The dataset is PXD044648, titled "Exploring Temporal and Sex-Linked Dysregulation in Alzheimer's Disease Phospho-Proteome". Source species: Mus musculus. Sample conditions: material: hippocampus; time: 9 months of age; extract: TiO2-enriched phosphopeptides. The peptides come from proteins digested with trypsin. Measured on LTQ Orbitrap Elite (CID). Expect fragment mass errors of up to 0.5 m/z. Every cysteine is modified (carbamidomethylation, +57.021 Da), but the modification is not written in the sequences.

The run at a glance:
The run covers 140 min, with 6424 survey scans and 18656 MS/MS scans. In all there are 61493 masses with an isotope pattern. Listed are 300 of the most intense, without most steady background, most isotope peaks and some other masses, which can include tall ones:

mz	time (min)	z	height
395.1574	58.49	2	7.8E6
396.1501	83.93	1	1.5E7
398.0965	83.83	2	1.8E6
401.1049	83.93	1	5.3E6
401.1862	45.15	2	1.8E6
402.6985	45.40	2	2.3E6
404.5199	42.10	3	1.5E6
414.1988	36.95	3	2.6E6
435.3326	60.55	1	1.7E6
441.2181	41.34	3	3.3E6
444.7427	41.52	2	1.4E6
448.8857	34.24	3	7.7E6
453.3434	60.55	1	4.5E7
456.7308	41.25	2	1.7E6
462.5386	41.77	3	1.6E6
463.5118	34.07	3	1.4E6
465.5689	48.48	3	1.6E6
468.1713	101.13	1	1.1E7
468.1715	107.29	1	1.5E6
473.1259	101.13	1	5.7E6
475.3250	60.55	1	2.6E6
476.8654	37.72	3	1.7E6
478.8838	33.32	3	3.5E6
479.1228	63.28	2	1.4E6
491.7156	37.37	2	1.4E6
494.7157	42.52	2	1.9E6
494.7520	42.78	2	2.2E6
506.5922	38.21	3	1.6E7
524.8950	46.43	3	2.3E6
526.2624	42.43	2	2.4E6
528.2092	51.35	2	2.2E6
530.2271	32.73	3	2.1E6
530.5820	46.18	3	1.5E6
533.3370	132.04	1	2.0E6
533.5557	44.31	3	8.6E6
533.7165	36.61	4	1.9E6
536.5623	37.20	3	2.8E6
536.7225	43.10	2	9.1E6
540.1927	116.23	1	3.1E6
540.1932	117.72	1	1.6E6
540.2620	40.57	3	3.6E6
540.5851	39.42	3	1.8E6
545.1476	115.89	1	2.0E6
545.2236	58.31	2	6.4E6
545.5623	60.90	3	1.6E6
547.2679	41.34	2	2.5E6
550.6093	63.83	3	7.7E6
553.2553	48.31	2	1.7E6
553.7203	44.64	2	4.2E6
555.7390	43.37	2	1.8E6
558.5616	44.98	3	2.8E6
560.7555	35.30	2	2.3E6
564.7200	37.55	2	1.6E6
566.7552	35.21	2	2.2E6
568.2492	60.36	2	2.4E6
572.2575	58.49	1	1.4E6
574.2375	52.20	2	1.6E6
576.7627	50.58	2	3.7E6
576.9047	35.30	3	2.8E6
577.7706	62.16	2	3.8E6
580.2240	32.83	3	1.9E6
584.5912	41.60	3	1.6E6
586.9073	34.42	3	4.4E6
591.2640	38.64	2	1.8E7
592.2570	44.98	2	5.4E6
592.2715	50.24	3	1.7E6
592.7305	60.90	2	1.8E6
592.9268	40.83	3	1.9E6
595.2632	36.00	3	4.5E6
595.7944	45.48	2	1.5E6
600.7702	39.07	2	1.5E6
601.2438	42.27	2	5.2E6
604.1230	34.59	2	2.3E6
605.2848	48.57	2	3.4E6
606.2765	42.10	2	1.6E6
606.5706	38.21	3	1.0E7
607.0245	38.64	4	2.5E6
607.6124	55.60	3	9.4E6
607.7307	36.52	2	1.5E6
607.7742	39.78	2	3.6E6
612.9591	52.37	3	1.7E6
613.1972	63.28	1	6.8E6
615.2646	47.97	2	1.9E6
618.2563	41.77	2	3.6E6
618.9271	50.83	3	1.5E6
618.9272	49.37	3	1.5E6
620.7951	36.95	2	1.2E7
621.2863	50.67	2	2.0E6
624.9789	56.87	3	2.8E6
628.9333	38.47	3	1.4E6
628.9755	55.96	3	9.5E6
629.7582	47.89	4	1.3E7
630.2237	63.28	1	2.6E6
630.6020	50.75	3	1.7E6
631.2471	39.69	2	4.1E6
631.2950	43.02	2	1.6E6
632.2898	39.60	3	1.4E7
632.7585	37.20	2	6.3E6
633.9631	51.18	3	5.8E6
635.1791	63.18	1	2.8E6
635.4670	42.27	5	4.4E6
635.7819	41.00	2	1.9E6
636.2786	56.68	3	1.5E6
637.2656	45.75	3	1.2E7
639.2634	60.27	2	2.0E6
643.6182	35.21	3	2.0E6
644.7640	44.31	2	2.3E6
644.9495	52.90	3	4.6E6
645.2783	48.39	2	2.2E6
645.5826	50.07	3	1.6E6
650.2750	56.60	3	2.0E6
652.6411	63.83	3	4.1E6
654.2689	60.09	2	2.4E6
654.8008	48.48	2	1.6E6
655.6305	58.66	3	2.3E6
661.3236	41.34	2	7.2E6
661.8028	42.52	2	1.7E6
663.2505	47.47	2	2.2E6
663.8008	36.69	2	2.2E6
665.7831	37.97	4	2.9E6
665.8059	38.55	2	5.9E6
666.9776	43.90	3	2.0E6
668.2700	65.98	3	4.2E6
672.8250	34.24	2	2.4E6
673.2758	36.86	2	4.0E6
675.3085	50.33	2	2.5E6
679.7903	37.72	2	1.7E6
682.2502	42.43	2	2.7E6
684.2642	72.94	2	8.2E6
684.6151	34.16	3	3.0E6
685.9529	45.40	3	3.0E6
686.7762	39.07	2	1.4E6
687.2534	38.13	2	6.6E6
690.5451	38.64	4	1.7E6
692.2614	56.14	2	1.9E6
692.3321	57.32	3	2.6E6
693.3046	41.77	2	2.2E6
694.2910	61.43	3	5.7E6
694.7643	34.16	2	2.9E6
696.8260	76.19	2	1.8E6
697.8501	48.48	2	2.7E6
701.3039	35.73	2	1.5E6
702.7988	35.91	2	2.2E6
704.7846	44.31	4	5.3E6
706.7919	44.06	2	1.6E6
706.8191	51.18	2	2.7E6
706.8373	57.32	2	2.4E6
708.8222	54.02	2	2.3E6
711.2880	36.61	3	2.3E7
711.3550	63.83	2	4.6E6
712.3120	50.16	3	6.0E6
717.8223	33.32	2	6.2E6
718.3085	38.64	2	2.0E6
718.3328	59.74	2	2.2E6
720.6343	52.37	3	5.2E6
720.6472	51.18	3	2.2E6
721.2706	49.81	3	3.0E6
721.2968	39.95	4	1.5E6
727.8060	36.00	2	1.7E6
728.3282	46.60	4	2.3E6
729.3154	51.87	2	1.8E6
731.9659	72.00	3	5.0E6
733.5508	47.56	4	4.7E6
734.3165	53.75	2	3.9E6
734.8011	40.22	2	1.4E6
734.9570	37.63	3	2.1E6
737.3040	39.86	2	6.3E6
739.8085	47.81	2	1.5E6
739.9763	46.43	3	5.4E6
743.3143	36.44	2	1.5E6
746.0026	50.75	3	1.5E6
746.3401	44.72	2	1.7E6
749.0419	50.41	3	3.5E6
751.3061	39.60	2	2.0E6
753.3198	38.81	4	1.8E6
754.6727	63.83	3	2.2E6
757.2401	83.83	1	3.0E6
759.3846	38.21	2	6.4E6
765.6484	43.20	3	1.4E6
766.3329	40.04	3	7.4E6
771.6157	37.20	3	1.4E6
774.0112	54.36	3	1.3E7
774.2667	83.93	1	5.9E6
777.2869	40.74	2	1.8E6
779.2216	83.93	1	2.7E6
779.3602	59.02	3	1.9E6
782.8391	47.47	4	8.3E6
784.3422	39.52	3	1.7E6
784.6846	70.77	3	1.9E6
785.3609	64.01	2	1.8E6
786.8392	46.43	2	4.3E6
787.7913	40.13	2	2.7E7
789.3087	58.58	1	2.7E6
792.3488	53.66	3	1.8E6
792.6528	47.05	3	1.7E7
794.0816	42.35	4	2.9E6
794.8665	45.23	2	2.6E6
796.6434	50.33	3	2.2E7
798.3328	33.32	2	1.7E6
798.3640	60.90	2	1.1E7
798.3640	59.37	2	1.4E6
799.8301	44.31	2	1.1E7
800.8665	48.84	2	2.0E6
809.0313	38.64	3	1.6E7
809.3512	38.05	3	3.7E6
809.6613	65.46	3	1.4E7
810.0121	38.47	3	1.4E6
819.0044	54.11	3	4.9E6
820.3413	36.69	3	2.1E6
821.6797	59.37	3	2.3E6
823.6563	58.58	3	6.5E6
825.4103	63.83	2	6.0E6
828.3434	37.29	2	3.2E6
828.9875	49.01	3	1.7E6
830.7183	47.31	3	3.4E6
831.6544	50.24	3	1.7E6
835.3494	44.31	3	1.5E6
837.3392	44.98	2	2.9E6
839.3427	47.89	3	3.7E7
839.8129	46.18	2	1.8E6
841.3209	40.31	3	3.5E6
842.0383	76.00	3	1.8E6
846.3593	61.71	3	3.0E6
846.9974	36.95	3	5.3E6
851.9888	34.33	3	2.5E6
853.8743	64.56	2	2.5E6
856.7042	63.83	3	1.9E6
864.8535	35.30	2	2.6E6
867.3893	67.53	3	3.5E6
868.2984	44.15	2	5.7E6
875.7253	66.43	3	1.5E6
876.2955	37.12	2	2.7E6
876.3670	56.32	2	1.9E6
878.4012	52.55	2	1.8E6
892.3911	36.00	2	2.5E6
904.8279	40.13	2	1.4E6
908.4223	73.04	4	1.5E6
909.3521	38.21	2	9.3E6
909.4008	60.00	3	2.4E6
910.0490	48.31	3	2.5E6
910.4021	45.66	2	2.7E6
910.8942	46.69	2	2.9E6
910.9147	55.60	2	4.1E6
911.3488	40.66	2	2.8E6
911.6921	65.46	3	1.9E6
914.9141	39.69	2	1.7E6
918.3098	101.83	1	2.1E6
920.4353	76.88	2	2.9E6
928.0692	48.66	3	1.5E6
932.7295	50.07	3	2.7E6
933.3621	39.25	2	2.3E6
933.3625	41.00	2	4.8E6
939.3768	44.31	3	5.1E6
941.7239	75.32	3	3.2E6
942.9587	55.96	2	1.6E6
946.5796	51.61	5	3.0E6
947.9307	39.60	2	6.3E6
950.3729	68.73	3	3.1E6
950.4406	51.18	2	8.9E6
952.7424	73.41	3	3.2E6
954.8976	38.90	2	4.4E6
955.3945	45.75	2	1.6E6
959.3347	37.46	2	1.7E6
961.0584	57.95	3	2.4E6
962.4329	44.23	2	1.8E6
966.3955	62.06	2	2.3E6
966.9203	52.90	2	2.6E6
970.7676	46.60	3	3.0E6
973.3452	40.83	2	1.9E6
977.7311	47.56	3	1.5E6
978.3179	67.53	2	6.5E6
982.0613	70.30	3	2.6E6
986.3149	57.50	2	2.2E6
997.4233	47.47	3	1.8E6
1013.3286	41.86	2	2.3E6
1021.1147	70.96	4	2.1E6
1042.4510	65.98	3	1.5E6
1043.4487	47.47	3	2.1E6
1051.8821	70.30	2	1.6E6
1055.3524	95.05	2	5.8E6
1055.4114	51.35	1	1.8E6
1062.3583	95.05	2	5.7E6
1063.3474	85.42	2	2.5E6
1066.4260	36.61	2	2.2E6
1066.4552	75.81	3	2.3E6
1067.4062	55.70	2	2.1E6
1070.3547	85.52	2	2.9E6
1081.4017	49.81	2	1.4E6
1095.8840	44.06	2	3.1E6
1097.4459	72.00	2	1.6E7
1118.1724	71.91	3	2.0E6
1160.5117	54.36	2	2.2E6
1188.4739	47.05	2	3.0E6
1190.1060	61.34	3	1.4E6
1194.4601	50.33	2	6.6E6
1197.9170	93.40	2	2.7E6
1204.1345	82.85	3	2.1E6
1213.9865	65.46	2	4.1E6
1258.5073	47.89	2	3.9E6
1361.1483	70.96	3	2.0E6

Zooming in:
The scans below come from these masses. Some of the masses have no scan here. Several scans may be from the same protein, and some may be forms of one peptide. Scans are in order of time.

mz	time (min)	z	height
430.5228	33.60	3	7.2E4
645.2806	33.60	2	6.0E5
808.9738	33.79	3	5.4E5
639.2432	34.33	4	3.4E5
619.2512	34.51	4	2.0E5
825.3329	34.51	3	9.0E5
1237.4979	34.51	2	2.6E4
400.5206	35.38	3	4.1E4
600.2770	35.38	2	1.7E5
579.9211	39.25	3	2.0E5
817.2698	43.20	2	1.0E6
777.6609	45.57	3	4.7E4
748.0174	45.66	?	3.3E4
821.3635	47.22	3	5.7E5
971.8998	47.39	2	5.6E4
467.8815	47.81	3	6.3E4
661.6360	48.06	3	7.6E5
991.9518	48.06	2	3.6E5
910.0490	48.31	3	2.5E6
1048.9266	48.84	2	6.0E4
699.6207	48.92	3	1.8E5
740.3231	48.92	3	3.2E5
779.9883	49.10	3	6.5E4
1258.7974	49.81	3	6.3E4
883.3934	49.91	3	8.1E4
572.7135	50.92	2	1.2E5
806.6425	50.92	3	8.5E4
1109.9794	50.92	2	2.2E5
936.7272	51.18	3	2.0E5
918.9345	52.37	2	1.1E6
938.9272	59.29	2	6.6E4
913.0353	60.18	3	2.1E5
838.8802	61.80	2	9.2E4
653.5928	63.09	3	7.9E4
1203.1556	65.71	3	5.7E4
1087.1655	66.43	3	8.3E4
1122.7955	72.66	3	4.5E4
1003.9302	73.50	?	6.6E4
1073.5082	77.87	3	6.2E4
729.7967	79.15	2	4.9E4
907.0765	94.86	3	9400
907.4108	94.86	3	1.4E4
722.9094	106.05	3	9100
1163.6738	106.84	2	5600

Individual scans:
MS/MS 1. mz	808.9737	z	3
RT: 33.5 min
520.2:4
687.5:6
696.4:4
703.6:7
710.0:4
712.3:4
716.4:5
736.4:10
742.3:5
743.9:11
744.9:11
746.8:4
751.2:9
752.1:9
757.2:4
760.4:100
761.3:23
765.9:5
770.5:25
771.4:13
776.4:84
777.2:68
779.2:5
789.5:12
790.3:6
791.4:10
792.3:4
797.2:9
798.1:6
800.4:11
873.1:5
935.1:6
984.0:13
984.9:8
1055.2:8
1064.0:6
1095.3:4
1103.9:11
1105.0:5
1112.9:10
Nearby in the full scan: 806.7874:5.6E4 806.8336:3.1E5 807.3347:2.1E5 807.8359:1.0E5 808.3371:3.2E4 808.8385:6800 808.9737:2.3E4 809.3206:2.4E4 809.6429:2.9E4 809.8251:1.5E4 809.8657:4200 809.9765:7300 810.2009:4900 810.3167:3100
Assignment: AEEEGGS[Phospho]EEEGSDRS[Phospho]PQESKK
Probability correct: 35%
Next best: AEEEGGSEEEGS[Phospho]DRS[Phospho]PQESKK (25%); AEEEGGSEEEGSDRS[Phospho]PQES[Phospho]KK (15%)
The peaks do not settle the modification site.
What each peak is (top candidate): y6 716.4; y17++ 984.0; y19++ 1112.9; b20+++ 760.4; y17-H3PO4++ 935.1; y19-H3PO4++ 1064.0; y19-H2O++ 1103.9; prec-H3PO4+++ 776.4

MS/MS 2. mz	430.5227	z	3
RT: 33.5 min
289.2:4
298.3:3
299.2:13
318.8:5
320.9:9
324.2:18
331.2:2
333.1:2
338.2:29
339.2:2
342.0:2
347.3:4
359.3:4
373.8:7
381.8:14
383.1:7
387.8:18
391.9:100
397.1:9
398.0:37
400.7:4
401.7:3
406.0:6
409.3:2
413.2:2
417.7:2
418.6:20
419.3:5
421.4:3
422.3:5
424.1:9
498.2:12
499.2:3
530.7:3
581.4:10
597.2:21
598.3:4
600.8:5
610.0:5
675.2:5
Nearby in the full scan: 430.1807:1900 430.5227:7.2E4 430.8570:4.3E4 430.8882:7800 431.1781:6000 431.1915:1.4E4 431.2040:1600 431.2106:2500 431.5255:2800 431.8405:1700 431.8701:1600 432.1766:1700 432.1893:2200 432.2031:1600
Assignment: AGTKS[Phospho]PAVS[Phospho]PSK
Probability correct: 90%
Next best: AGTKS[Phospho]PAVSPS[Phospho]K (5%)
The peaks do not settle the modification site.
What each peak is (top candidate): y3 331.2; y4 498.2; y5 597.2; y5++ 299.2; y9++ 530.7; y10++ 581.4; y11++ 610.0; b8++ 397.1; b7-H3PO4++ 298.3; b7-H2O++ 338.2; prec-H3PO4+++ 398.0; y5 iso1 598.3

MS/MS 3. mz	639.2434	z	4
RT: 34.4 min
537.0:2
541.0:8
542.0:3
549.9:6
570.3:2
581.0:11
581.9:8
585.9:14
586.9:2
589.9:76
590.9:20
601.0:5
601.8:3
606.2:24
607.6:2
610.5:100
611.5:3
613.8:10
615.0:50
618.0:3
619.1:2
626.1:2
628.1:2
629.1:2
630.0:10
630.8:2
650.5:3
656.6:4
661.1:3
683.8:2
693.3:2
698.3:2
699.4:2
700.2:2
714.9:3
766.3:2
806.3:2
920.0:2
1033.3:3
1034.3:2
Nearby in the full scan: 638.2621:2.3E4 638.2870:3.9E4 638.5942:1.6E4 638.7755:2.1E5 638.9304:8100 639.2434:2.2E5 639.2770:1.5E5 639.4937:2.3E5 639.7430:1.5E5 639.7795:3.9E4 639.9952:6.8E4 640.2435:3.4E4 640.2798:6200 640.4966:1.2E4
Assignment: EKAEEEGGS[Phospho]EEEGSDRS[Phospho]PQESK
Probability correct: 50%
Next best: EKAEEEGGS[Phospho]EEEGSDRSPQES[Phospho]K (20%); EKAEEEGGS[Phospho]EEEGS[Phospho]DRSPQESK (10%)
The peaks do not settle the modification site.
What each peak is (top candidate): y10++ 585.9; y12++ 714.9; y16+++ 613.8; y16-H3PO4+++ 581.0; prec-H3PO4++++ 615.0

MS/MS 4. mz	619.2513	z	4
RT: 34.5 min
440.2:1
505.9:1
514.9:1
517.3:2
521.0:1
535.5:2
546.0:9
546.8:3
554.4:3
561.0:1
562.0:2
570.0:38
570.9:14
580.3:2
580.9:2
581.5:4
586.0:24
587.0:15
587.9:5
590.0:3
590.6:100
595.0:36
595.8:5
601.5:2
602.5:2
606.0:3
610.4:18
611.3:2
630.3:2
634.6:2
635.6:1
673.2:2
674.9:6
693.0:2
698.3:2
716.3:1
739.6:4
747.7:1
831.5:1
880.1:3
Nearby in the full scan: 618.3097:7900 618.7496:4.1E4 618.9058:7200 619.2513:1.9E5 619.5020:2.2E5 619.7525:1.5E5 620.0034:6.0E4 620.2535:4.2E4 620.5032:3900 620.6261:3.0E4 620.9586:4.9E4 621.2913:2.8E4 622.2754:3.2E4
Assignment: EKAEEEGGS[Phospho]EEEGSDRSPQESK
Probability correct: 90%
What each peak is: y10++ 546.0; y11++ 610.4; b5-NH3 or y5-H2O 570.0; prec-H3PO4++++ 595.0

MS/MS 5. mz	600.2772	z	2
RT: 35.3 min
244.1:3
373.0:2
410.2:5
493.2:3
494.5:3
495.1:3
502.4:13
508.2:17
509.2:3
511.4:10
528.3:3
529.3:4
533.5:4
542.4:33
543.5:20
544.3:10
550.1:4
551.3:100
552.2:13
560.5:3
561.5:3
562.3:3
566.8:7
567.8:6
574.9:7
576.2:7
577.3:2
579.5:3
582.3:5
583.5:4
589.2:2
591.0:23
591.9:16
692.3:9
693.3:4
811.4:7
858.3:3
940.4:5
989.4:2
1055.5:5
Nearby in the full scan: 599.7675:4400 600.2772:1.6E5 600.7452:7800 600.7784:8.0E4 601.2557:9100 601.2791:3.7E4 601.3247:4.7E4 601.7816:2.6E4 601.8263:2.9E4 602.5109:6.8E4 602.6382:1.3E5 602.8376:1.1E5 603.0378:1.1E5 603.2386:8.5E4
Assignment: IPAKTT[Phospho]PS[Phospho]PK
Probability correct: 90%
Next best: IPAKT[Phospho]TPS[Phospho]PK (5%)
The peaks do not settle the modification site.
What each peak is (top candidate): y2 244.1; y4 508.2; y8 989.4; b5 511.4; b5-H2O 493.2; b8-H3PO4 858.3; b6 or y6-H3PO4 692.3; prec-H3PO4++ 551.3; y4 iso1 509.2

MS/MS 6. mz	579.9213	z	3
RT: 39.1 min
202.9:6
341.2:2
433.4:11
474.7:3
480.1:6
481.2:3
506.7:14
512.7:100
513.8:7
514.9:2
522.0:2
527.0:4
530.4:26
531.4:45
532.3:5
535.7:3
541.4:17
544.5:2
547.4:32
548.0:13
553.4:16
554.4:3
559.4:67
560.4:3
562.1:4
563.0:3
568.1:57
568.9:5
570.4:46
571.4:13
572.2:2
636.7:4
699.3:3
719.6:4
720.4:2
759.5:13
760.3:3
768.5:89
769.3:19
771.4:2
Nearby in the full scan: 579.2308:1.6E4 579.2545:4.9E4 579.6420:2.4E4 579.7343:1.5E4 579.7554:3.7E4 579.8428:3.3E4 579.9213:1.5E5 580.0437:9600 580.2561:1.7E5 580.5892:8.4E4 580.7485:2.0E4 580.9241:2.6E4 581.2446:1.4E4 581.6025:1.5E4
Assignment: TTPS[Phospho]PKT[Phospho]PPGSGEPPK
Probability correct: 60%
Next best: TT[Phospho]PSPKT[Phospho]PPGSGEPPK (10%); TTPS[Phospho]PKTPPGS[Phospho]GEPPK (10%); TT[Phospho]PS[Phospho]PKTPPGSGEPPK (5%)
The peaks do not settle the modification site.
What each peak is (top candidate): y3 341.2; y5 527.0; y9++ 433.4; y14++ 768.5; y14+++ 512.7; b2 202.9; y14-H2O++ 759.5; prec-H3PO4+++ 547.4

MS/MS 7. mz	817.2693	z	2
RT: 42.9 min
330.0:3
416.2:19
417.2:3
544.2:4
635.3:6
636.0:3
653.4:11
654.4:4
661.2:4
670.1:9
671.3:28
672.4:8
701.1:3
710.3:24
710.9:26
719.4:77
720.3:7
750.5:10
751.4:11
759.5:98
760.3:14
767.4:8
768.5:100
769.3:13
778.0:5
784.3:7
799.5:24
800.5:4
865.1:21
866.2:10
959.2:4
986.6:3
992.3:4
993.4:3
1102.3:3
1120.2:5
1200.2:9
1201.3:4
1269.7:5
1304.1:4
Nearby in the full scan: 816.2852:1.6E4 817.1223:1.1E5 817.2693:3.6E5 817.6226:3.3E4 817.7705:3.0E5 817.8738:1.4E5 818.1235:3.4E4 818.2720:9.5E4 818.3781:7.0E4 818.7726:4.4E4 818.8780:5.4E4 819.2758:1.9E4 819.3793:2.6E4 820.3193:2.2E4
Assignment: S[Phospho]GYSS[Phospho]PGS[Phospho]PGTPGSR
Probability correct: 20%
Next best: SGYS[Phospho]S[Phospho]PGS[Phospho]PGTPGSR (15%); S[Phospho]GYS[Phospho]SPGS[Phospho]PGTPGSR (5%); SGYS[Phospho]S[Phospho]PGSPGT[Phospho]PGSR (5%)
The peaks do not settle the modification site.
What each peak is (top candidate): y4 416.2; y7 671.3; y10 992.3; y7-H2O 653.4; b5-H3PO4 544.2; b7-H2O 778.0; b8-H3PO4 865.1; b11-H3PO4 1120.2; b11-H2O 1200.2; prec-H3PO4++ 768.5; y4 iso1 417.2; y7 iso1 672.4; b8-H3PO4 iso1 866.2; y10 iso1 993.4; b11-H2O iso1 1201.3

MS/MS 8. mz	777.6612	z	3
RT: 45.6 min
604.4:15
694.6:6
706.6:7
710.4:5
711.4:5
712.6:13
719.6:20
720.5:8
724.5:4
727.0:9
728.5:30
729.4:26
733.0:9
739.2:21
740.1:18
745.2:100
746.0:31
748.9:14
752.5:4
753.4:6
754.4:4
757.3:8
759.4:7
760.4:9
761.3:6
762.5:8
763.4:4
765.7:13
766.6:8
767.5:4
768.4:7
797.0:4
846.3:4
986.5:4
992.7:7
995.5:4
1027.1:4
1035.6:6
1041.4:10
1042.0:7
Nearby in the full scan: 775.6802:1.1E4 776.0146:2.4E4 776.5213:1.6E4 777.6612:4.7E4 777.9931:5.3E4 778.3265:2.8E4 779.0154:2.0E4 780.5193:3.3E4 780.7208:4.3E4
Assignment: SS[Phospho]PKEEVASEPEEAAS[Phospho]PTTPK
Probability correct: 35%
Next best: SS[Phospho]PKEEVASEPEEAASPTT[Phospho]PK (20%); S[Phospho]SPKEEVASEPEEAAS[Phospho]PTTPK (5%); SSPKEEVAS[Phospho]EPEEAAS[Phospho]PTTPK (5%)
The peaks do not settle the modification site.
What each peak is (top candidate): y11++ 604.4; y13++ 712.6; b14-H3PO4++ 727.0; b15-H3PO4++ 762.5; prec-H3PO4+++ 745.2

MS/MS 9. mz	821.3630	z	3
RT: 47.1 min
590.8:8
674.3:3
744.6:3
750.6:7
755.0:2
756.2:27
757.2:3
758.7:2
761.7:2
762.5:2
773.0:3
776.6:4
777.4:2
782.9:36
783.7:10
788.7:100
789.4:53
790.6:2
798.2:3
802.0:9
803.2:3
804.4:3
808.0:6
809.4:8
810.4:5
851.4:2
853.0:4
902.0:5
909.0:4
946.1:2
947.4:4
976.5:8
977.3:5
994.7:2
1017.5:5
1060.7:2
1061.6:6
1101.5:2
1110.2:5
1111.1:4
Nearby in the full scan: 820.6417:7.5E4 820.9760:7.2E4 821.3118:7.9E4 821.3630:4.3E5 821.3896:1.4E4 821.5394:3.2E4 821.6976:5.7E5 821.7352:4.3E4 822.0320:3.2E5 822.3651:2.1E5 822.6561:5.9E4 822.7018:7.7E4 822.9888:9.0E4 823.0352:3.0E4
Assignment: DKTESVTSGPLS[Phospho]PEGSPSKS[Phospho]PSK
Probability correct: 45%
Next best: DKTESVTSGPLS[Phospho]PEGS[Phospho]PSKSPSK (10%); DKTESVTSGPLSPEGS[Phospho]PSKS[Phospho]PSK (10%); DKTESVTSGPLS[Phospho]PEGSPS[Phospho]KSPSK (10%)
The peaks do not settle the modification site.
What each peak is (top candidate): y11++ 590.8; y15++ 808.0; y16++ 851.4; y17++ 902.0; b14++ 755.0; y17-H3PO4++ 853.0; b20-H3PO4++ 1017.5; b15++ or y22+++ 782.9; prec-H3PO4+++ 788.7

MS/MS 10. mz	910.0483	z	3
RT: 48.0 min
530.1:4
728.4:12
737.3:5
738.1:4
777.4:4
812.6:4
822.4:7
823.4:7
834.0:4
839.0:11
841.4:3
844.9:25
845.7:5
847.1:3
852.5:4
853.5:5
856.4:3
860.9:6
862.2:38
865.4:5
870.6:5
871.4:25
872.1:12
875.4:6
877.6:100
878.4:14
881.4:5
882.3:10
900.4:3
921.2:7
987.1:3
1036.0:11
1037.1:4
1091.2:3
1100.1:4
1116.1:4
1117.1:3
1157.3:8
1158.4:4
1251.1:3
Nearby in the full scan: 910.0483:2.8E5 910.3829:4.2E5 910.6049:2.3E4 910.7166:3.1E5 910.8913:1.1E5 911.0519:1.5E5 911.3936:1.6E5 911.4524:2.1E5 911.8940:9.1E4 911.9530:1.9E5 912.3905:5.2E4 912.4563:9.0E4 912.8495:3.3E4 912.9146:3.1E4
Assignment: DIATEKPGS[Phospho]PVKST[Phospho]PAS[Phospho]PVQS[Phospho]PSK
Probability correct: 35%
Next best: DIATEKPGS[Phospho]PVKS[Phospho]TPAS[Phospho]PVQS[Phospho]PSK (25%); DIATEKPGS[Phospho]PVKST[Phospho]PAS[Phospho]PVQSPS[Phospho]K (10%); DIATEKPGS[Phospho]PVKS[Phospho]TPAS[Phospho]PVQSPS[Phospho]K (5%)
The peaks do not settle the modification site.
What each peak is (top candidate): y7 822.4; y10 1157.3; y15++ 875.4; y18++ 1036.0; y19++ 1100.1; y23+++ 872.1; b16++ 870.6; y13-H3PO4++ 728.4; y18-H3PO4++ 987.1; b9-H3PO4 881.4; b16-NH3++ 862.2; prec-H3PO4+++ 877.6; y10 iso1 1158.4

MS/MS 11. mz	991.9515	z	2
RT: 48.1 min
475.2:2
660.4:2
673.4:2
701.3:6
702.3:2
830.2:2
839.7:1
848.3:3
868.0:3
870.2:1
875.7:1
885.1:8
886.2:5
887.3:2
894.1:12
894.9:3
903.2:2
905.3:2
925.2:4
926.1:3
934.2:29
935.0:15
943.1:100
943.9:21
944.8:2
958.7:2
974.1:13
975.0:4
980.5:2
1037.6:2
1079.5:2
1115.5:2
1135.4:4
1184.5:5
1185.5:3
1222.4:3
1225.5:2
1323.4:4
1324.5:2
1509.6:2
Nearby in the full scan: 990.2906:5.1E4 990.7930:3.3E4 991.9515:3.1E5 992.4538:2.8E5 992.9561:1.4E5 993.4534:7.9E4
Assignment: DKTESVTSGPLS[Phospho]PEGSPSK
Probability correct: 95%
What each peak is: y5 475.2; y7 701.3; y11 1135.4; y12 1222.4; y13 1323.4; y18++ 934.2; b8 848.3; b9 905.3; b11 1115.5; y10-H3PO4 980.5; y11-H3PO4 1037.6; y13-H3PO4 1225.5; y18-H3PO4++ 885.1; b8-H2O 830.2; b12-H3PO4 1184.5; prec-H3PO4++ 943.1; y7 iso1 702.3; b12-H3PO4 iso1 1185.5

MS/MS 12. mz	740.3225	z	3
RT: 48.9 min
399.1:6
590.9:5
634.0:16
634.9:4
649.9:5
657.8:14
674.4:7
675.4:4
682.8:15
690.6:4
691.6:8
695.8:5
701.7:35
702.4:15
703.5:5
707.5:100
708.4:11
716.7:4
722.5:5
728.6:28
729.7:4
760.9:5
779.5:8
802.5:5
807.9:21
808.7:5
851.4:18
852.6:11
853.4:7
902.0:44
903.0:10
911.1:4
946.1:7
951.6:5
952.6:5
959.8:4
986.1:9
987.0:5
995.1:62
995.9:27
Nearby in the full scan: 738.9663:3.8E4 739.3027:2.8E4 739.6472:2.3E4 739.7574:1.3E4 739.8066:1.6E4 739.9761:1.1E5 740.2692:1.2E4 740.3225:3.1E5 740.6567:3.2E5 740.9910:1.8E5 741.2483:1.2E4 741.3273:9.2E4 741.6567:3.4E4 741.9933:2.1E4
Assignment: TESVTSGPLS[Phospho]PEGSPSKS[Phospho]PSK
Probability correct: 35%
Next best: TESVTSGPLS[Phospho]PEGS[Phospho]PSKSPSK (25%); TESVTSGPLS[Phospho]PEGSPSKSPS[Phospho]K (10%); TESVTSGPLS[Phospho]PEGSPS[Phospho]KSPSK (5%)
The peaks do not settle the modification site.
What each peak is (top candidate): y11++ 590.9; y14++ 779.5; y15++ 807.9; y16++ 851.4; y17++ 902.0; y18++ 951.6; y19++ 995.1; y16-H3PO4++ 802.5; y19-H3PO4++ 946.1; y19-H2O++ 986.1; b4-H2O 399.1; prec-H3PO4+++ 707.5

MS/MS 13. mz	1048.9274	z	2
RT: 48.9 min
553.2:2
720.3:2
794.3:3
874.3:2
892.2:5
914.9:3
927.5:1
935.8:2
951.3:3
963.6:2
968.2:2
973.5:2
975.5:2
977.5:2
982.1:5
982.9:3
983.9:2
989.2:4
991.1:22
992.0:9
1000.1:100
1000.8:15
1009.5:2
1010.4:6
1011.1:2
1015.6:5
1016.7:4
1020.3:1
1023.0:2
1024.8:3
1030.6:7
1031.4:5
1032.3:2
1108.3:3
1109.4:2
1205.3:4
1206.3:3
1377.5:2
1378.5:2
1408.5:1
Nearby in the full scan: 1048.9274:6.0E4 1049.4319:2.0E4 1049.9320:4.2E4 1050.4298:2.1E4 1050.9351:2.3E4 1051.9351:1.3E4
Assignment: GLGQMTTNADTDGDS[Phospho]YKDK
Probability correct: 98%
What each peak is: y4 553.2; y5 720.3; y7 892.2; y9 1108.3; b14 1377.5; y7-H3PO4 794.3; y9-H3PO4 1010.4; y17-H3PO4++ 914.9; prec-H3PO4++ 1000.1; y9 iso1 1109.4; b14 iso1 1378.5

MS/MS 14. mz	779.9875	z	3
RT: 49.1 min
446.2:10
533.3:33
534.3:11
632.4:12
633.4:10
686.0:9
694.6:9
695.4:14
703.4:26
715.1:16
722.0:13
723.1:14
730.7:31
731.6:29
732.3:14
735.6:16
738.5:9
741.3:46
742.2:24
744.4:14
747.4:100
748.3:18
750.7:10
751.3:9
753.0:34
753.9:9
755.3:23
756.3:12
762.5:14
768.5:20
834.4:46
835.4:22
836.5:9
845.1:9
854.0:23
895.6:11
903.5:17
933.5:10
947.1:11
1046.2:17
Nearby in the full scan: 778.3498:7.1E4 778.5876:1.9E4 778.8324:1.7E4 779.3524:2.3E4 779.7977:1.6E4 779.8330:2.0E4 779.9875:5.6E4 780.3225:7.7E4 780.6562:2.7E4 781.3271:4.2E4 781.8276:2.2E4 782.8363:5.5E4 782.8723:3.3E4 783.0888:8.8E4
Assignment: SCDNAS[Phospho]AKSSDSDVSDVSAISR
Probability correct: 40%
Next best: SCDNASAKSS[Phospho]DSDVSDVSAISR (15%); SCDNASAKS[Phospho]SDSDVSDVSAISR (10%); S[Phospho]CDNASAKSSDSDVSDVSAISR (10%)
The peaks do not settle the modification site.
What each peak is (top candidate): y4 446.2; y5 533.3; y6 632.4; y8 834.4; y9 933.5; y20++ 1046.2; b6 715.1; b13++ 703.4; b14++ 753.0; b16++ 854.0; b17++ 903.5; b18++ 947.1; y5 iso1 534.3; y8 iso1 835.4

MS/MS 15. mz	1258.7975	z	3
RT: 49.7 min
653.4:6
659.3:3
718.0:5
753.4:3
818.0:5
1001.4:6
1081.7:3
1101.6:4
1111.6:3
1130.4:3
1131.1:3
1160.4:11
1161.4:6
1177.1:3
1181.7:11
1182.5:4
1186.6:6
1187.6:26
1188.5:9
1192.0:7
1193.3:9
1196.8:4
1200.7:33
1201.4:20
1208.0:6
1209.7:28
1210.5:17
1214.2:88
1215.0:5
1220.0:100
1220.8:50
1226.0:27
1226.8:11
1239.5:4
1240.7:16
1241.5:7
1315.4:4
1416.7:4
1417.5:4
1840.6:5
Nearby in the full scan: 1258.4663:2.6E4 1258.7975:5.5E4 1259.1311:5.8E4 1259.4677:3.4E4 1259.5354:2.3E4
Assignment: EGS[Phospho]SEKDEGEQEEEEGET[Phospho]EAEGEGEEAEAKEEK with an M+1 precursor
Probability correct: 45%
Next best: EGSS[Phospho]EKDEGEQEEEEGET[Phospho]EAEGEGEEAEAKEEK with an M+1 precursor (40%)
The peaks do not settle the modification site.
What each peak is (top candidate): y12++ 653.4; y13++ 718.0; y14++ 753.4; y15++ 818.0; y18++ 1001.4; y20++ 1130.4; y10-H2O 1101.6; y20-H3PO4++ 1081.7; b11-NH3 1239.5; b22-H3PO4++ 1214.2

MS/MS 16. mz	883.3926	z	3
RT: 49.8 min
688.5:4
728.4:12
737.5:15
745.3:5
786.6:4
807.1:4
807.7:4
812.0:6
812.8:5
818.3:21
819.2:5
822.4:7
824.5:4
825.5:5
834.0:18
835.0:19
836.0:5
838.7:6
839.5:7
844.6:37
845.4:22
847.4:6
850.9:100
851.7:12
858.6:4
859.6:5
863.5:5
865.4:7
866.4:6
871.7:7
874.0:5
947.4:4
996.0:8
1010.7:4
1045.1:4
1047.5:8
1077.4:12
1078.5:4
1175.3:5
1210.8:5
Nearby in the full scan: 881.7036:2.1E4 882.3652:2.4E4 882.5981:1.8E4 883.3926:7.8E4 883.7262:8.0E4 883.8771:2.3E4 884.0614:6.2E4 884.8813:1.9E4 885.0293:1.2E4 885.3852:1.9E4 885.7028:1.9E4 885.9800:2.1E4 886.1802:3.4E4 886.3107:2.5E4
Assignment: DIATEKPGS[Phospho]PVKSTPAS[Phospho]PVQS[Phospho]PSK
Probability correct: 20%
Next best: DIATEKPGS[Phospho]PVKST[Phospho]PASPVQS[Phospho]PSK (15%); DIATEKPGS[Phospho]PVKS[Phospho]TPASPVQS[Phospho]PSK (5%); DIATEKPGSPVKST[Phospho]PAS[Phospho]PVQS[Phospho]PSK (5%)
The peaks do not settle the modification site.
What each peak is (top candidate): y7 822.4; y18++ 996.0; b23+++ 835.0; y13-H3PO4++ 688.5; y13-H2O++ 728.4; b11-H3PO4 1077.4; y13++ or b14-H2O++ 737.5; prec-H3PO4+++ 850.9; b11-H3PO4 iso1 1078.5

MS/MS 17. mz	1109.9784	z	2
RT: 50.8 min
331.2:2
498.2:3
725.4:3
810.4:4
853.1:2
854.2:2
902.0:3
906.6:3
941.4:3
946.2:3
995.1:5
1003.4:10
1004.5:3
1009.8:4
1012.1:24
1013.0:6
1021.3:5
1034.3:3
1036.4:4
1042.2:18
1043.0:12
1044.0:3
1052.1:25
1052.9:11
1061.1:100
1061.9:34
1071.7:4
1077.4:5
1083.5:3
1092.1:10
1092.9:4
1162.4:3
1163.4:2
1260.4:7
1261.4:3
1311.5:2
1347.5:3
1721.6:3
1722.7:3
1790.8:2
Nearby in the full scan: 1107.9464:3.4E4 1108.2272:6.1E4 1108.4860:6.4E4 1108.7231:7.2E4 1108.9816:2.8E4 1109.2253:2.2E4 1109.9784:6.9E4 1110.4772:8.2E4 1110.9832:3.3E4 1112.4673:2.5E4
Assignment: TESVTSGPLSPEGS[Phospho]PSKS[Phospho]PSK
Probability correct: 75%
What each peak is: y3 331.2; y4 498.2; y7 810.4; y9 1034.3; y11 1260.4; y12 1347.5; y17++ 902.0; y19++ 995.1; b17 1721.6; y11-H3PO4 1162.4; y17-H3PO4++ 853.1; y19-H3PO4++ 946.2; b9-H2O 854.2; b10-H2O 941.4; b14-H3PO4 1311.5; b18-H3PO4 1790.8; prec-H3PO4++ 1061.1; y11 iso1 1261.4; b17 iso1 1722.7

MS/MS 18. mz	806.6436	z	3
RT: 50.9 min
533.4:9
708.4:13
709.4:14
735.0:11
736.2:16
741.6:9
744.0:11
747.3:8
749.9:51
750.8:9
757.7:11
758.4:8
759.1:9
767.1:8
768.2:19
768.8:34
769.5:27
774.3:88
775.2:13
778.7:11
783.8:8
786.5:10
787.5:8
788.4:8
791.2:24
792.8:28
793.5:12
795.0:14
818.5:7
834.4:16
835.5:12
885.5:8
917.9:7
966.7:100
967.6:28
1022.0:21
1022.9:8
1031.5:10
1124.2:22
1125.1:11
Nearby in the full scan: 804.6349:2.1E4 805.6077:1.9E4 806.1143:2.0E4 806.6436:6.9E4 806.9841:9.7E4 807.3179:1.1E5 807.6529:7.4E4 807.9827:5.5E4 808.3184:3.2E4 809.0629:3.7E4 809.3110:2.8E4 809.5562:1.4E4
Assignment: S[Phospho]CDNASAKSSDS[Phospho]DVSDVSAISR
Probability correct: 20%
Next best: S[Phospho]CDNAS[Phospho]AKSSDSDVSDVSAISR (20%); S[Phospho]CDNASAKSS[Phospho]DSDVSDVSAISR (15%); S[Phospho]CDNASAKS[Phospho]SDSDVSDVSAISR (15%)
The peaks do not settle the modification site.
What each peak is (top candidate): y5 533.4; y7 747.3; y8 834.4; y13++ 709.4; b14++ 792.8; y10-NH3 1031.5; b14-H2O++ 783.8; a7 758.4; b14-H3PO4++ or y14-H2O++ 744.0; b7-H2O or y15-H3PO4++ 768.2; prec-H3PO4+++ 774.3

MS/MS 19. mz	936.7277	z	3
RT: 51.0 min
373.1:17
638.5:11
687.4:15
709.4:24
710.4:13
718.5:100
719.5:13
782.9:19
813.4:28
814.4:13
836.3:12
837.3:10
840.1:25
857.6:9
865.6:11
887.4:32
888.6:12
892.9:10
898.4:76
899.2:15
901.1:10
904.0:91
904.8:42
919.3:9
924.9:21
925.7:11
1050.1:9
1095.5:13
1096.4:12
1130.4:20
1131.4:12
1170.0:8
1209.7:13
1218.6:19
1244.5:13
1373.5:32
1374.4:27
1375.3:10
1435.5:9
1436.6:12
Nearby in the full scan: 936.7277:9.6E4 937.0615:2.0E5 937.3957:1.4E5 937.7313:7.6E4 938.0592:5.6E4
Assignment: ITNHEDGS[Phospho]PVNEPNETT[Phospho]PLTEPEK
Probability correct: 70%
Next best: ITNHEDGS[Phospho]PVNEPNET[Phospho]TPLTEPEK (15%)
The peaks do not settle the modification site.
What each peak is (top candidate): y3 373.1; y7 813.4; y9 1095.5; y12 1435.5; y12++ 718.5; y13++ 782.9; y14++ 840.1; y18++ 1050.1; y22+++ 865.6; b10 1130.4; b11 1244.5; b12 1373.5; b12++ 687.4; b15++ 857.6; b21++ 1218.6; y12-H2O++ 709.4; b8-H3PO4 836.3; b12-H3PO4++ 638.5; b21-H2O++ 1209.7; prec-H3PO4+++ 904.0; y7 iso1 814.4; b10 iso1 1131.4; b12 iso1 1374.4

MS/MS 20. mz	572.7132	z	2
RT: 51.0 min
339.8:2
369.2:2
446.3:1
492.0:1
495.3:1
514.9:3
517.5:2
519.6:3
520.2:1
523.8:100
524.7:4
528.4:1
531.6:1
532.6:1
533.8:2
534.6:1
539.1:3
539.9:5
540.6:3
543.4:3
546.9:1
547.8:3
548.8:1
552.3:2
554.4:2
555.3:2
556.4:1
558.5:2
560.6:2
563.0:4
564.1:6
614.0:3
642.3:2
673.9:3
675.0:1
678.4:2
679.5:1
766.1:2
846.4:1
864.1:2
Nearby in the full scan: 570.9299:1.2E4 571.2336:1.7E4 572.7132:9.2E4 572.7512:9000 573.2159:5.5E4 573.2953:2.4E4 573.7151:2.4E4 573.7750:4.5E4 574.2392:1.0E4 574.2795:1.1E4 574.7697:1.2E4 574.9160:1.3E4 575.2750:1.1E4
Assignment: MS[Phospho]GFM[Oxidation]YQGK
Probability correct: 85%
What each peak is: b5-H3PO4 552.3; prec-H3PO4++ 523.8

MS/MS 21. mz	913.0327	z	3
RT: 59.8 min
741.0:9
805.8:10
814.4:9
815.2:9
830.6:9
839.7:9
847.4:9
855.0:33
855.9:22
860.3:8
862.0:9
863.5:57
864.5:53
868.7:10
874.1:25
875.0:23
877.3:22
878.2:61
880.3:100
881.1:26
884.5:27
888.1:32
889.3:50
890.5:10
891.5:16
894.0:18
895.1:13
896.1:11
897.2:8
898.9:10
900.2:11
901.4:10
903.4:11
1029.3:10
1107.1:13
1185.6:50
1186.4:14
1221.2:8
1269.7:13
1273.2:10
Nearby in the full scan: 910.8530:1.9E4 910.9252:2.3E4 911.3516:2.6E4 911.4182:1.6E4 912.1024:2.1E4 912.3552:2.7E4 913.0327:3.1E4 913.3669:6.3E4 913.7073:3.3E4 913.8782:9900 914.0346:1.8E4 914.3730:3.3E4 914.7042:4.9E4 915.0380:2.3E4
Assignment: AQPAPPELNS[Phospho]ESEDYS[Phospho]PSSSETVR
Probability correct: 20%
Next best: AQPAPPELNSES[Phospho]EDYS[Phospho]PSSSETVR (10%)
The peaks do not settle the modification site.
What each peak is (top candidate): y9 1029.3; y20++ 1185.6; y21++ 1221.2; y22++ 1269.7; b15++ 855.0; b15-H3PO4++ 805.8; b16-H3PO4++ 889.3; b23-H2O++ 1273.2; prec-H3PO4+++ 880.3

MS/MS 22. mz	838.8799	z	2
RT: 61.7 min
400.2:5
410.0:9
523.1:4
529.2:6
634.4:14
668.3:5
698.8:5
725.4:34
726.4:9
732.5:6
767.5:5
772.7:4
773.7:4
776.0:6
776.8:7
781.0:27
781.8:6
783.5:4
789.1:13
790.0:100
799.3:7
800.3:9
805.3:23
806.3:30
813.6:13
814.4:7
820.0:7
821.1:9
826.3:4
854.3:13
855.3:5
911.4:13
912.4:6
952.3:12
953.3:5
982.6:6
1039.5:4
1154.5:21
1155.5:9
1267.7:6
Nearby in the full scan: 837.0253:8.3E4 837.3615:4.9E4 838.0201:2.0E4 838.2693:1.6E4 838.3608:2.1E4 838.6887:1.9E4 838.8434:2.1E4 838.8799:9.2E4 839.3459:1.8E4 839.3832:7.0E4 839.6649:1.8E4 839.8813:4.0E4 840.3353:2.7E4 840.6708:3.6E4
Assignment: GES[Phospho]GEQGERGLKGHR
Probability correct: 90%
What each peak is: b6 668.3; b7 725.4; b8 854.3; b13-H3PO4 1267.7; a8 826.3; a10 1039.5; prec-H3PO4++ 790.0; b7 iso1 726.4; b8 iso1 855.3

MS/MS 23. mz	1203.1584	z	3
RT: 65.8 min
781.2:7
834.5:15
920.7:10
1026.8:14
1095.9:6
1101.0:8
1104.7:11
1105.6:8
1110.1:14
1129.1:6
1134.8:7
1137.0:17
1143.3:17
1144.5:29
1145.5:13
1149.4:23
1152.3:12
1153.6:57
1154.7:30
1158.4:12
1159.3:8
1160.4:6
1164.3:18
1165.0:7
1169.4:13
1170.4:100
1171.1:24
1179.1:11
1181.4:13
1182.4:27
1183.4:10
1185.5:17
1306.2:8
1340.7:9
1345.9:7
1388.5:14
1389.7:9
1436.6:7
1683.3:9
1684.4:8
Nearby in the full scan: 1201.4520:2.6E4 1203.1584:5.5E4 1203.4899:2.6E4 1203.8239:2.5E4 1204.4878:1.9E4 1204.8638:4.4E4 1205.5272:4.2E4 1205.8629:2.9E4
Assignment: no confident match

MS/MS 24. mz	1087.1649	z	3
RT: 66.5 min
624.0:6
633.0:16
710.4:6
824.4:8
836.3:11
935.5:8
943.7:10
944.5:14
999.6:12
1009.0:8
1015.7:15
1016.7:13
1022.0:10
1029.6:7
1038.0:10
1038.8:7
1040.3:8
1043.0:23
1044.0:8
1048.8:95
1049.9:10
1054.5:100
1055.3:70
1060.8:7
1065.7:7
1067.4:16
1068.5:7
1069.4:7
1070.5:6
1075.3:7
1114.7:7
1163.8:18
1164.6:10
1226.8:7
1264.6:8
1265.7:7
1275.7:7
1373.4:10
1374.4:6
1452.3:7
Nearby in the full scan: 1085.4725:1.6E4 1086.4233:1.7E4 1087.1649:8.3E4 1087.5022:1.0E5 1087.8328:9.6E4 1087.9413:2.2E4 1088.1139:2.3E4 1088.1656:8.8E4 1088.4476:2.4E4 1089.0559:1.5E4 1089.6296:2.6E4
Assignment: ITNHEDGS[Phospho]PVNEPNETT[Phospho]PLTEPEKLPLK
Probability correct: 70%
Next best: ITNHEDGS[Phospho]PVNEPNET[Phospho]TPLTEPEKLPLK (15%)
The peaks do not settle the modification site.
What each peak is (top candidate): y7 824.4; y11 1264.6; y11++ 633.0; y16++ 944.5; y17++ 1009.0; y20++ 1163.8; y26+++ 1015.7; b12 1373.4; y17-H2O++ 999.6; y20-H3PO4++ 1114.7; y22-H3PO4++ 1226.8; b8-H3PO4 836.3; b18-H2O++ 1038.0; y11 iso1 1265.7; b12 iso1 1374.4

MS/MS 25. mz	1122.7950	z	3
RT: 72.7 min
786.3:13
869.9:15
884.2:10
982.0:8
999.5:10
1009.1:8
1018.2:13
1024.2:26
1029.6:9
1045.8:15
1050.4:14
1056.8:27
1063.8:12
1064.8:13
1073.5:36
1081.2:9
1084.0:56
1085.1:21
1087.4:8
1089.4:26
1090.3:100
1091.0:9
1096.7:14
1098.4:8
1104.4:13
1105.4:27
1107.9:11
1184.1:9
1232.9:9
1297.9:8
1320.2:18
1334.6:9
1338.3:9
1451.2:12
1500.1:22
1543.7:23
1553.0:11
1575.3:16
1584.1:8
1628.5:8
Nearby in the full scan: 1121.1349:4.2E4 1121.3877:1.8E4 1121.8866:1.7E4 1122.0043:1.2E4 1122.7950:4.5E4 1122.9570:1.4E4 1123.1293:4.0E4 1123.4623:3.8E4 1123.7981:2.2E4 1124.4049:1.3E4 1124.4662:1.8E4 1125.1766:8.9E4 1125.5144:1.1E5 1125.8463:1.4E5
Assignment: AQPAPPELNSESEDYS[Phospho]PSSSETVRSPNS[Phospho]PF
Probability correct: 40%
Next best: AQPAPPELNSESEDYS[Phospho]PSSSETVRS[Phospho]PNSPF (35%)
The peaks do not settle the modification site.
What each peak is (top candidate): y7 884.2; y15++ 869.9; y17++ 1009.1; y18++ 1073.5; y26++ 1500.1; y28++ 1584.1; b15 1628.5; b24++ 1320.2; b28++ 1553.0; y28-H2O++ 1575.3; b28-H2O++ 1543.7; prec-H3PO4+++ 1090.3

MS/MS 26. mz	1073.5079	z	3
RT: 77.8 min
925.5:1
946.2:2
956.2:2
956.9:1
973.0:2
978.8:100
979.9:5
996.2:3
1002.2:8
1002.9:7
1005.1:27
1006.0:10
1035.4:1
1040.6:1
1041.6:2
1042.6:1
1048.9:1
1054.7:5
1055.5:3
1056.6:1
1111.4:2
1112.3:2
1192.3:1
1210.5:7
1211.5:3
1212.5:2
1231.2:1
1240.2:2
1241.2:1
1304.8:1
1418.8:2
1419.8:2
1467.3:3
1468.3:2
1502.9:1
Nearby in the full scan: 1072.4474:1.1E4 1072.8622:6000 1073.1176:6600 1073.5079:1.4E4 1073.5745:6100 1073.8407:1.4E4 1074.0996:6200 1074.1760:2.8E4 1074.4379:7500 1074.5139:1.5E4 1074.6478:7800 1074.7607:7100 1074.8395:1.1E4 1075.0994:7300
Assignment: DVAPPMEEEIVPGNDTTS[Phospho]PKETETTLPIK
Probability correct: 55%
Next best: DVAPPMEEEIVPGNDTTSPKETETT[Phospho]LPIK (10%); DVAPPMEEEIVPGNDTTSPKETET[Phospho]TLPIK (5%); DVAPPMEEEIVPGNDTTSPKET[Phospho]ETTLPIK (5%)
The peaks do not settle the modification site.
What each peak is (top candidate): y18++ 1005.1; y19++ 1054.7; y26++ 1467.3; y26+++ 978.8; b11 1210.5; y18-H3PO4++ 956.2; b11 iso1 1211.5

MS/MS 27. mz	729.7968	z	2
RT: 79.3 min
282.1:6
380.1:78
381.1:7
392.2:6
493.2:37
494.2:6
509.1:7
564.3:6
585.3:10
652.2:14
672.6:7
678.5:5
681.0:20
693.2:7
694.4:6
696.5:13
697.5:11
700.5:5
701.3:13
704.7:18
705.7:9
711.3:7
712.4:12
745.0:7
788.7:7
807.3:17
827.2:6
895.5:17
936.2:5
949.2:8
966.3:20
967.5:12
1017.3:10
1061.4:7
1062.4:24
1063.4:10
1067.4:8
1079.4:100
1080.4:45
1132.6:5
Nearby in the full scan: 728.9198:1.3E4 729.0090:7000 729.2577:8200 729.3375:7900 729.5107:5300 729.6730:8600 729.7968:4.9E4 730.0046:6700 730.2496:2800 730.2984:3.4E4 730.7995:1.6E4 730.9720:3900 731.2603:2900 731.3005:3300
Assignment: DYLMENEALPS[Phospho]P
Probability correct: 99%
What each peak is: y3 380.1; y4 493.2; y5 564.3; y6 693.2; y7 807.3; y8 936.2; y9 1067.4; b3 392.2; b5 652.2; b8 966.3; b9 1079.4; y3-H3PO4 282.1; b9-H2O 1061.4; b9-NH3 1062.4; prec-H3PO4++ 681.0; y3 iso1 381.1; y4 iso1 494.2; b8 iso1 967.5; b9-NH3 iso1 1063.4; b9 iso1 1080.4

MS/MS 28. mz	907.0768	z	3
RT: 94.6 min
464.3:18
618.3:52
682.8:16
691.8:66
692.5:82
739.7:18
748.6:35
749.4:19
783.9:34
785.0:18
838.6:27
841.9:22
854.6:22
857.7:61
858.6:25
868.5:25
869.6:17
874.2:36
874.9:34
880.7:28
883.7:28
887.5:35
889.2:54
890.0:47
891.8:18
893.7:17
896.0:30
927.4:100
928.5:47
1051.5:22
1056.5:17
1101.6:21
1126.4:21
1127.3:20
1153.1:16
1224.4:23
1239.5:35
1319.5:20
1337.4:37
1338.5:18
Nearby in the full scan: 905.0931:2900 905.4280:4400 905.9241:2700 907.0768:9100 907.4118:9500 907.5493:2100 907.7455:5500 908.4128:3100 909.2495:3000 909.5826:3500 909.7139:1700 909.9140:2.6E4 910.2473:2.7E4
Assignment: GS[Phospho]GS[Phospho]VDETLFALPAASEPVIPSSAEK
Probability correct: 75%
Next best: GS[Phospho]GSVDET[Phospho]LFALPAASEPVIPSSAEK (5%); GSGS[Phospho]VDET[Phospho]LFALPAASEPVIPSSAEK (5%)
The peaks do not settle the modification site.
What each peak is (top candidate): y6 618.3; y9 927.4; y9++ 464.3; y10 1056.5; y14++ 691.8; y15++ 748.6; y16++ 783.9; y17++ 857.7; b10 1153.1; b11 1224.4; b12 1337.4; b20++ 1051.5; y14-H2O++ 682.8; b12-H3PO4 1239.5; b12-H2O 1319.5; b11-H3PO4 or y11-NH3 1126.4; prec-H3PO4+++ 874.2; y9 iso1 928.5; b12 iso1 1338.5

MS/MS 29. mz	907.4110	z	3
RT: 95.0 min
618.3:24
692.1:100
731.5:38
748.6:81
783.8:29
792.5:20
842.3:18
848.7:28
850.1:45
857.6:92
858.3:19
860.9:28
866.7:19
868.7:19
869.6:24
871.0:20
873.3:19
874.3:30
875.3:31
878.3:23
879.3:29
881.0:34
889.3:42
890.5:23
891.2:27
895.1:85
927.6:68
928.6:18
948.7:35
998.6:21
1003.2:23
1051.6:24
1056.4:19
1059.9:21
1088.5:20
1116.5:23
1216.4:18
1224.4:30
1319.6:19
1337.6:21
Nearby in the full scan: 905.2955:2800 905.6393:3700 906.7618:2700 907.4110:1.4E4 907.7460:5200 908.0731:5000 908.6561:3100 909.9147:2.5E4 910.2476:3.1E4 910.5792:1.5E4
Assignment: GS[Phospho]GS[Phospho]VDETLFALPAASEPVIPSSAEK with an M+1 precursor
Probability correct: 65%
Next best: GSGS[Phospho]VDET[Phospho]LFALPAASEPVIPSSAEK with an M+1 precursor (15%); GS[Phospho]GSVDET[Phospho]LFALPAASEPVIPSSAEK with an M+1 precursor (10%)
The peaks do not settle the modification site.
What each peak is (top candidate): y6 618.3; y7 731.5; y9 927.6; y10 1056.4; y14++ 692.1; y15++ 748.6; y17++ 857.6; b11 1224.4; b12 1337.6; y17-H2O++ 848.7; b8-H2O 875.3; b12-H2O 1319.6; y16++ or b16-H3PO4++ 783.8; prec-H3PO4+++ 874.3; y9 iso1 928.6

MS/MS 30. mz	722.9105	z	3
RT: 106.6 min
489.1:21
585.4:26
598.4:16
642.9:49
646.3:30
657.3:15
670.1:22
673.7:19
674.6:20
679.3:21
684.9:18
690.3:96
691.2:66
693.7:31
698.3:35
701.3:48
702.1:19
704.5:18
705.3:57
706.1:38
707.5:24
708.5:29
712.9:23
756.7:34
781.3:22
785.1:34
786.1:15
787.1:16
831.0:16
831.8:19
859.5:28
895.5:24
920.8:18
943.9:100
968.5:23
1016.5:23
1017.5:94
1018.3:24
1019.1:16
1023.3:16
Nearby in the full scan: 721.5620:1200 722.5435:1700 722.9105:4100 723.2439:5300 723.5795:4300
Assignment: none found

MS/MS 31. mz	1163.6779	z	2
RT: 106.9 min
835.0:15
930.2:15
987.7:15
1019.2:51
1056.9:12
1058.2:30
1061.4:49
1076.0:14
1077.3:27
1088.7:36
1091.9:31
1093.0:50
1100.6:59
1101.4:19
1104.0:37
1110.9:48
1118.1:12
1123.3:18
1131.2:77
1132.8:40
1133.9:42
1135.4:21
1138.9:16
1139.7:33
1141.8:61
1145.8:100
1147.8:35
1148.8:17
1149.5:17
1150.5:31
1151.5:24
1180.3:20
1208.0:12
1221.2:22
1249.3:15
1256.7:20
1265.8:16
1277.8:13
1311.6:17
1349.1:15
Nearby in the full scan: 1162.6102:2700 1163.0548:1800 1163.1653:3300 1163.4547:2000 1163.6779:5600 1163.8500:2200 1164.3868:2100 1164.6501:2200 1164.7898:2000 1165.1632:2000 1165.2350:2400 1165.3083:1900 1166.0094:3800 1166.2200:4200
Assignment: unknown

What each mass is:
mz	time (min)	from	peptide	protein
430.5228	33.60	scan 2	AGTKS[Phospho]PAVS[Phospho]PSK (site uncertain)	Add2
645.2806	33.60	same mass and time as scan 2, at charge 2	AGTKS[Phospho]PAVS[Phospho]PSK (site uncertain)	Add2
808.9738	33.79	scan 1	AEEEGGS[Phospho]EEEGSDRS[Phospho]PQESKK (only a guess)	Nefm, if the peptide is right
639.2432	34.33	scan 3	EKAEEEGGS[Phospho]EEEGSDRS[Phospho]PQESK (uncertain)	Nefm, if the peptide is right
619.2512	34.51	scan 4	EKAEEEGGS[Phospho]EEEGSDRSPQESK	Nefm
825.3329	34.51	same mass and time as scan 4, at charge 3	EKAEEEGGS[Phospho]EEEGSDRSPQESK	Nefm
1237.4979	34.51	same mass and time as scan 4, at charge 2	EKAEEEGGS[Phospho]EEEGSDRSPQESK	Nefm
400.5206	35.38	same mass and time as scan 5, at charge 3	IPAKTT[Phospho]PS[Phospho]PK (site uncertain)	Mapt
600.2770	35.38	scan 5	IPAKTT[Phospho]PS[Phospho]PK (site uncertain)	Mapt
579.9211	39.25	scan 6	TTPS[Phospho]PKT[Phospho]PPGSGEPPK (site uncertain)	Mapt
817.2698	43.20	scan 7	S[Phospho]GYSS[Phospho]PGS[Phospho]PGTPGSR (only a guess)	Mapt, if the peptide is right
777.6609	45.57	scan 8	SS[Phospho]PKEEVASEPEEAAS[Phospho]PTTPK (only a guess)	Nop56, if the peptide is right
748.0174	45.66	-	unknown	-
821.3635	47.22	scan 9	DKTESVTSGPLS[Phospho]PEGSPSKS[Phospho]PSK (only a guess)	Add2, if the peptide is right
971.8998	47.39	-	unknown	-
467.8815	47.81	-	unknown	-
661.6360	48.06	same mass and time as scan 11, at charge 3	DKTESVTSGPLS[Phospho]PEGSPSK	Add2
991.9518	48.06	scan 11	DKTESVTSGPLS[Phospho]PEGSPSK	Add2
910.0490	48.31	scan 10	DIATEKPGS[Phospho]PVKST[Phospho]PAS[Phospho]PVQS[Phospho]PSK (only a guess)	Add2, if the peptide is right
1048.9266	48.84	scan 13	GLGQMTTNADTDGDS[Phospho]YKDK	Add2
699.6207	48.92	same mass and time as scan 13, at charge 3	GLGQMTTNADTDGDS[Phospho]YKDK	Add2
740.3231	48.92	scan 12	TESVTSGPLS[Phospho]PEGSPSKS[Phospho]PSK (only a guess)	Add2, if the peptide is right
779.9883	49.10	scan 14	SCDNAS[Phospho]AKSSDSDVSDVSAISR (only a guess)	Rims1, if the peptide is right
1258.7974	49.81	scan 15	EGS[Phospho]SEKDEGEQEEEEGET[Phospho]EAEGEGEEAEAKEEK with an M+1 precursor (site uncertain)	Nefm
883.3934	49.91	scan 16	DIATEKPGS[Phospho]PVKSTPAS[Phospho]PVQS[Phospho]PSK (only a guess)	Add2, if the peptide is right
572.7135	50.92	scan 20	MS[Phospho]GFM[Oxidation]YQGK	Arhgef6
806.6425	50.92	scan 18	S[Phospho]CDNASAKSSDS[Phospho]DVSDVSAISR (only a guess)	Rims1, if the peptide is right
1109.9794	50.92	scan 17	TESVTSGPLSPEGS[Phospho]PSKS[Phospho]PSK (uncertain)	Add2, if the peptide is right
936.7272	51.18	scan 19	ITNHEDGS[Phospho]PVNEPNETT[Phospho]PLTEPEK (site uncertain)	Ncam2
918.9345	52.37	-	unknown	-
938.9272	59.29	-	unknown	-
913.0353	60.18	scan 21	AQPAPPELNS[Phospho]ESEDYS[Phospho]PSSSETVR (only a guess)	Dclk1, if the peptide is right
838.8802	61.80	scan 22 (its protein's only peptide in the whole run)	GES[Phospho]GEQGERGLKGHR	Col2a1 (rests on one peptide)
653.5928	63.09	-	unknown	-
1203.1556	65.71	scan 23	unknown	-
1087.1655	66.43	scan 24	ITNHEDGS[Phospho]PVNEPNETT[Phospho]PLTEPEKLPLK (site uncertain)	Ncam2
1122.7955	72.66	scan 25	AQPAPPELNSESEDYS[Phospho]PSSSETVRSPNS[Phospho]PF (only a guess)	Dclk1, if the peptide is right
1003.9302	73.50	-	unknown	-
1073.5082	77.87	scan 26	DVAPPMEEEIVPGNDTTS[Phospho]PKETETTLPIK (uncertain)	Map4, if the peptide is right
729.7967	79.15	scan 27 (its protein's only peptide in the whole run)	DYLMENEALPS[Phospho]P	Slc35d3 (rests on one peptide)
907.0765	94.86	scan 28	GS[Phospho]GS[Phospho]VDETLFALPAASEPVIPSSAEK (site uncertain)	Rtn4
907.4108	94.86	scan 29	GS[Phospho]GS[Phospho]VDETLFALPAASEPVIPSSAEK with an M+1 precursor (site uncertain)	Rtn4
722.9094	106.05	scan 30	unknown	-
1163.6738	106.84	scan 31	unknown	-

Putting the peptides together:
- Scans 2, 11 and 13: 3 peptides of Beta-adducin (Add2, Q9QYB8). These scans cover residues 610-621 and 664-699 of its 725 residues. Scans 9, 10, 12, 16 and 17 may belong here too.
- Scans 4 and 15: 2 peptides of Neurofilament medium polypeptide (Nefm, P08553). These scans cover residues 548-580 and 707-728 of its 848 residues. Scans 1 and 3 may belong here too.
- Scans 5 and 6: 2 peptides of Microtubule-associated protein tau (Mapt, P10637). These scans cover residues 463-482 of its 733 residues. Scan 7 may belong here too.
- Scans 19 and 24: 2 peptides of Neural cell adhesion molecule 2 (Ncam2, O35136). These scans cover residues 779-806 of its 837 residues.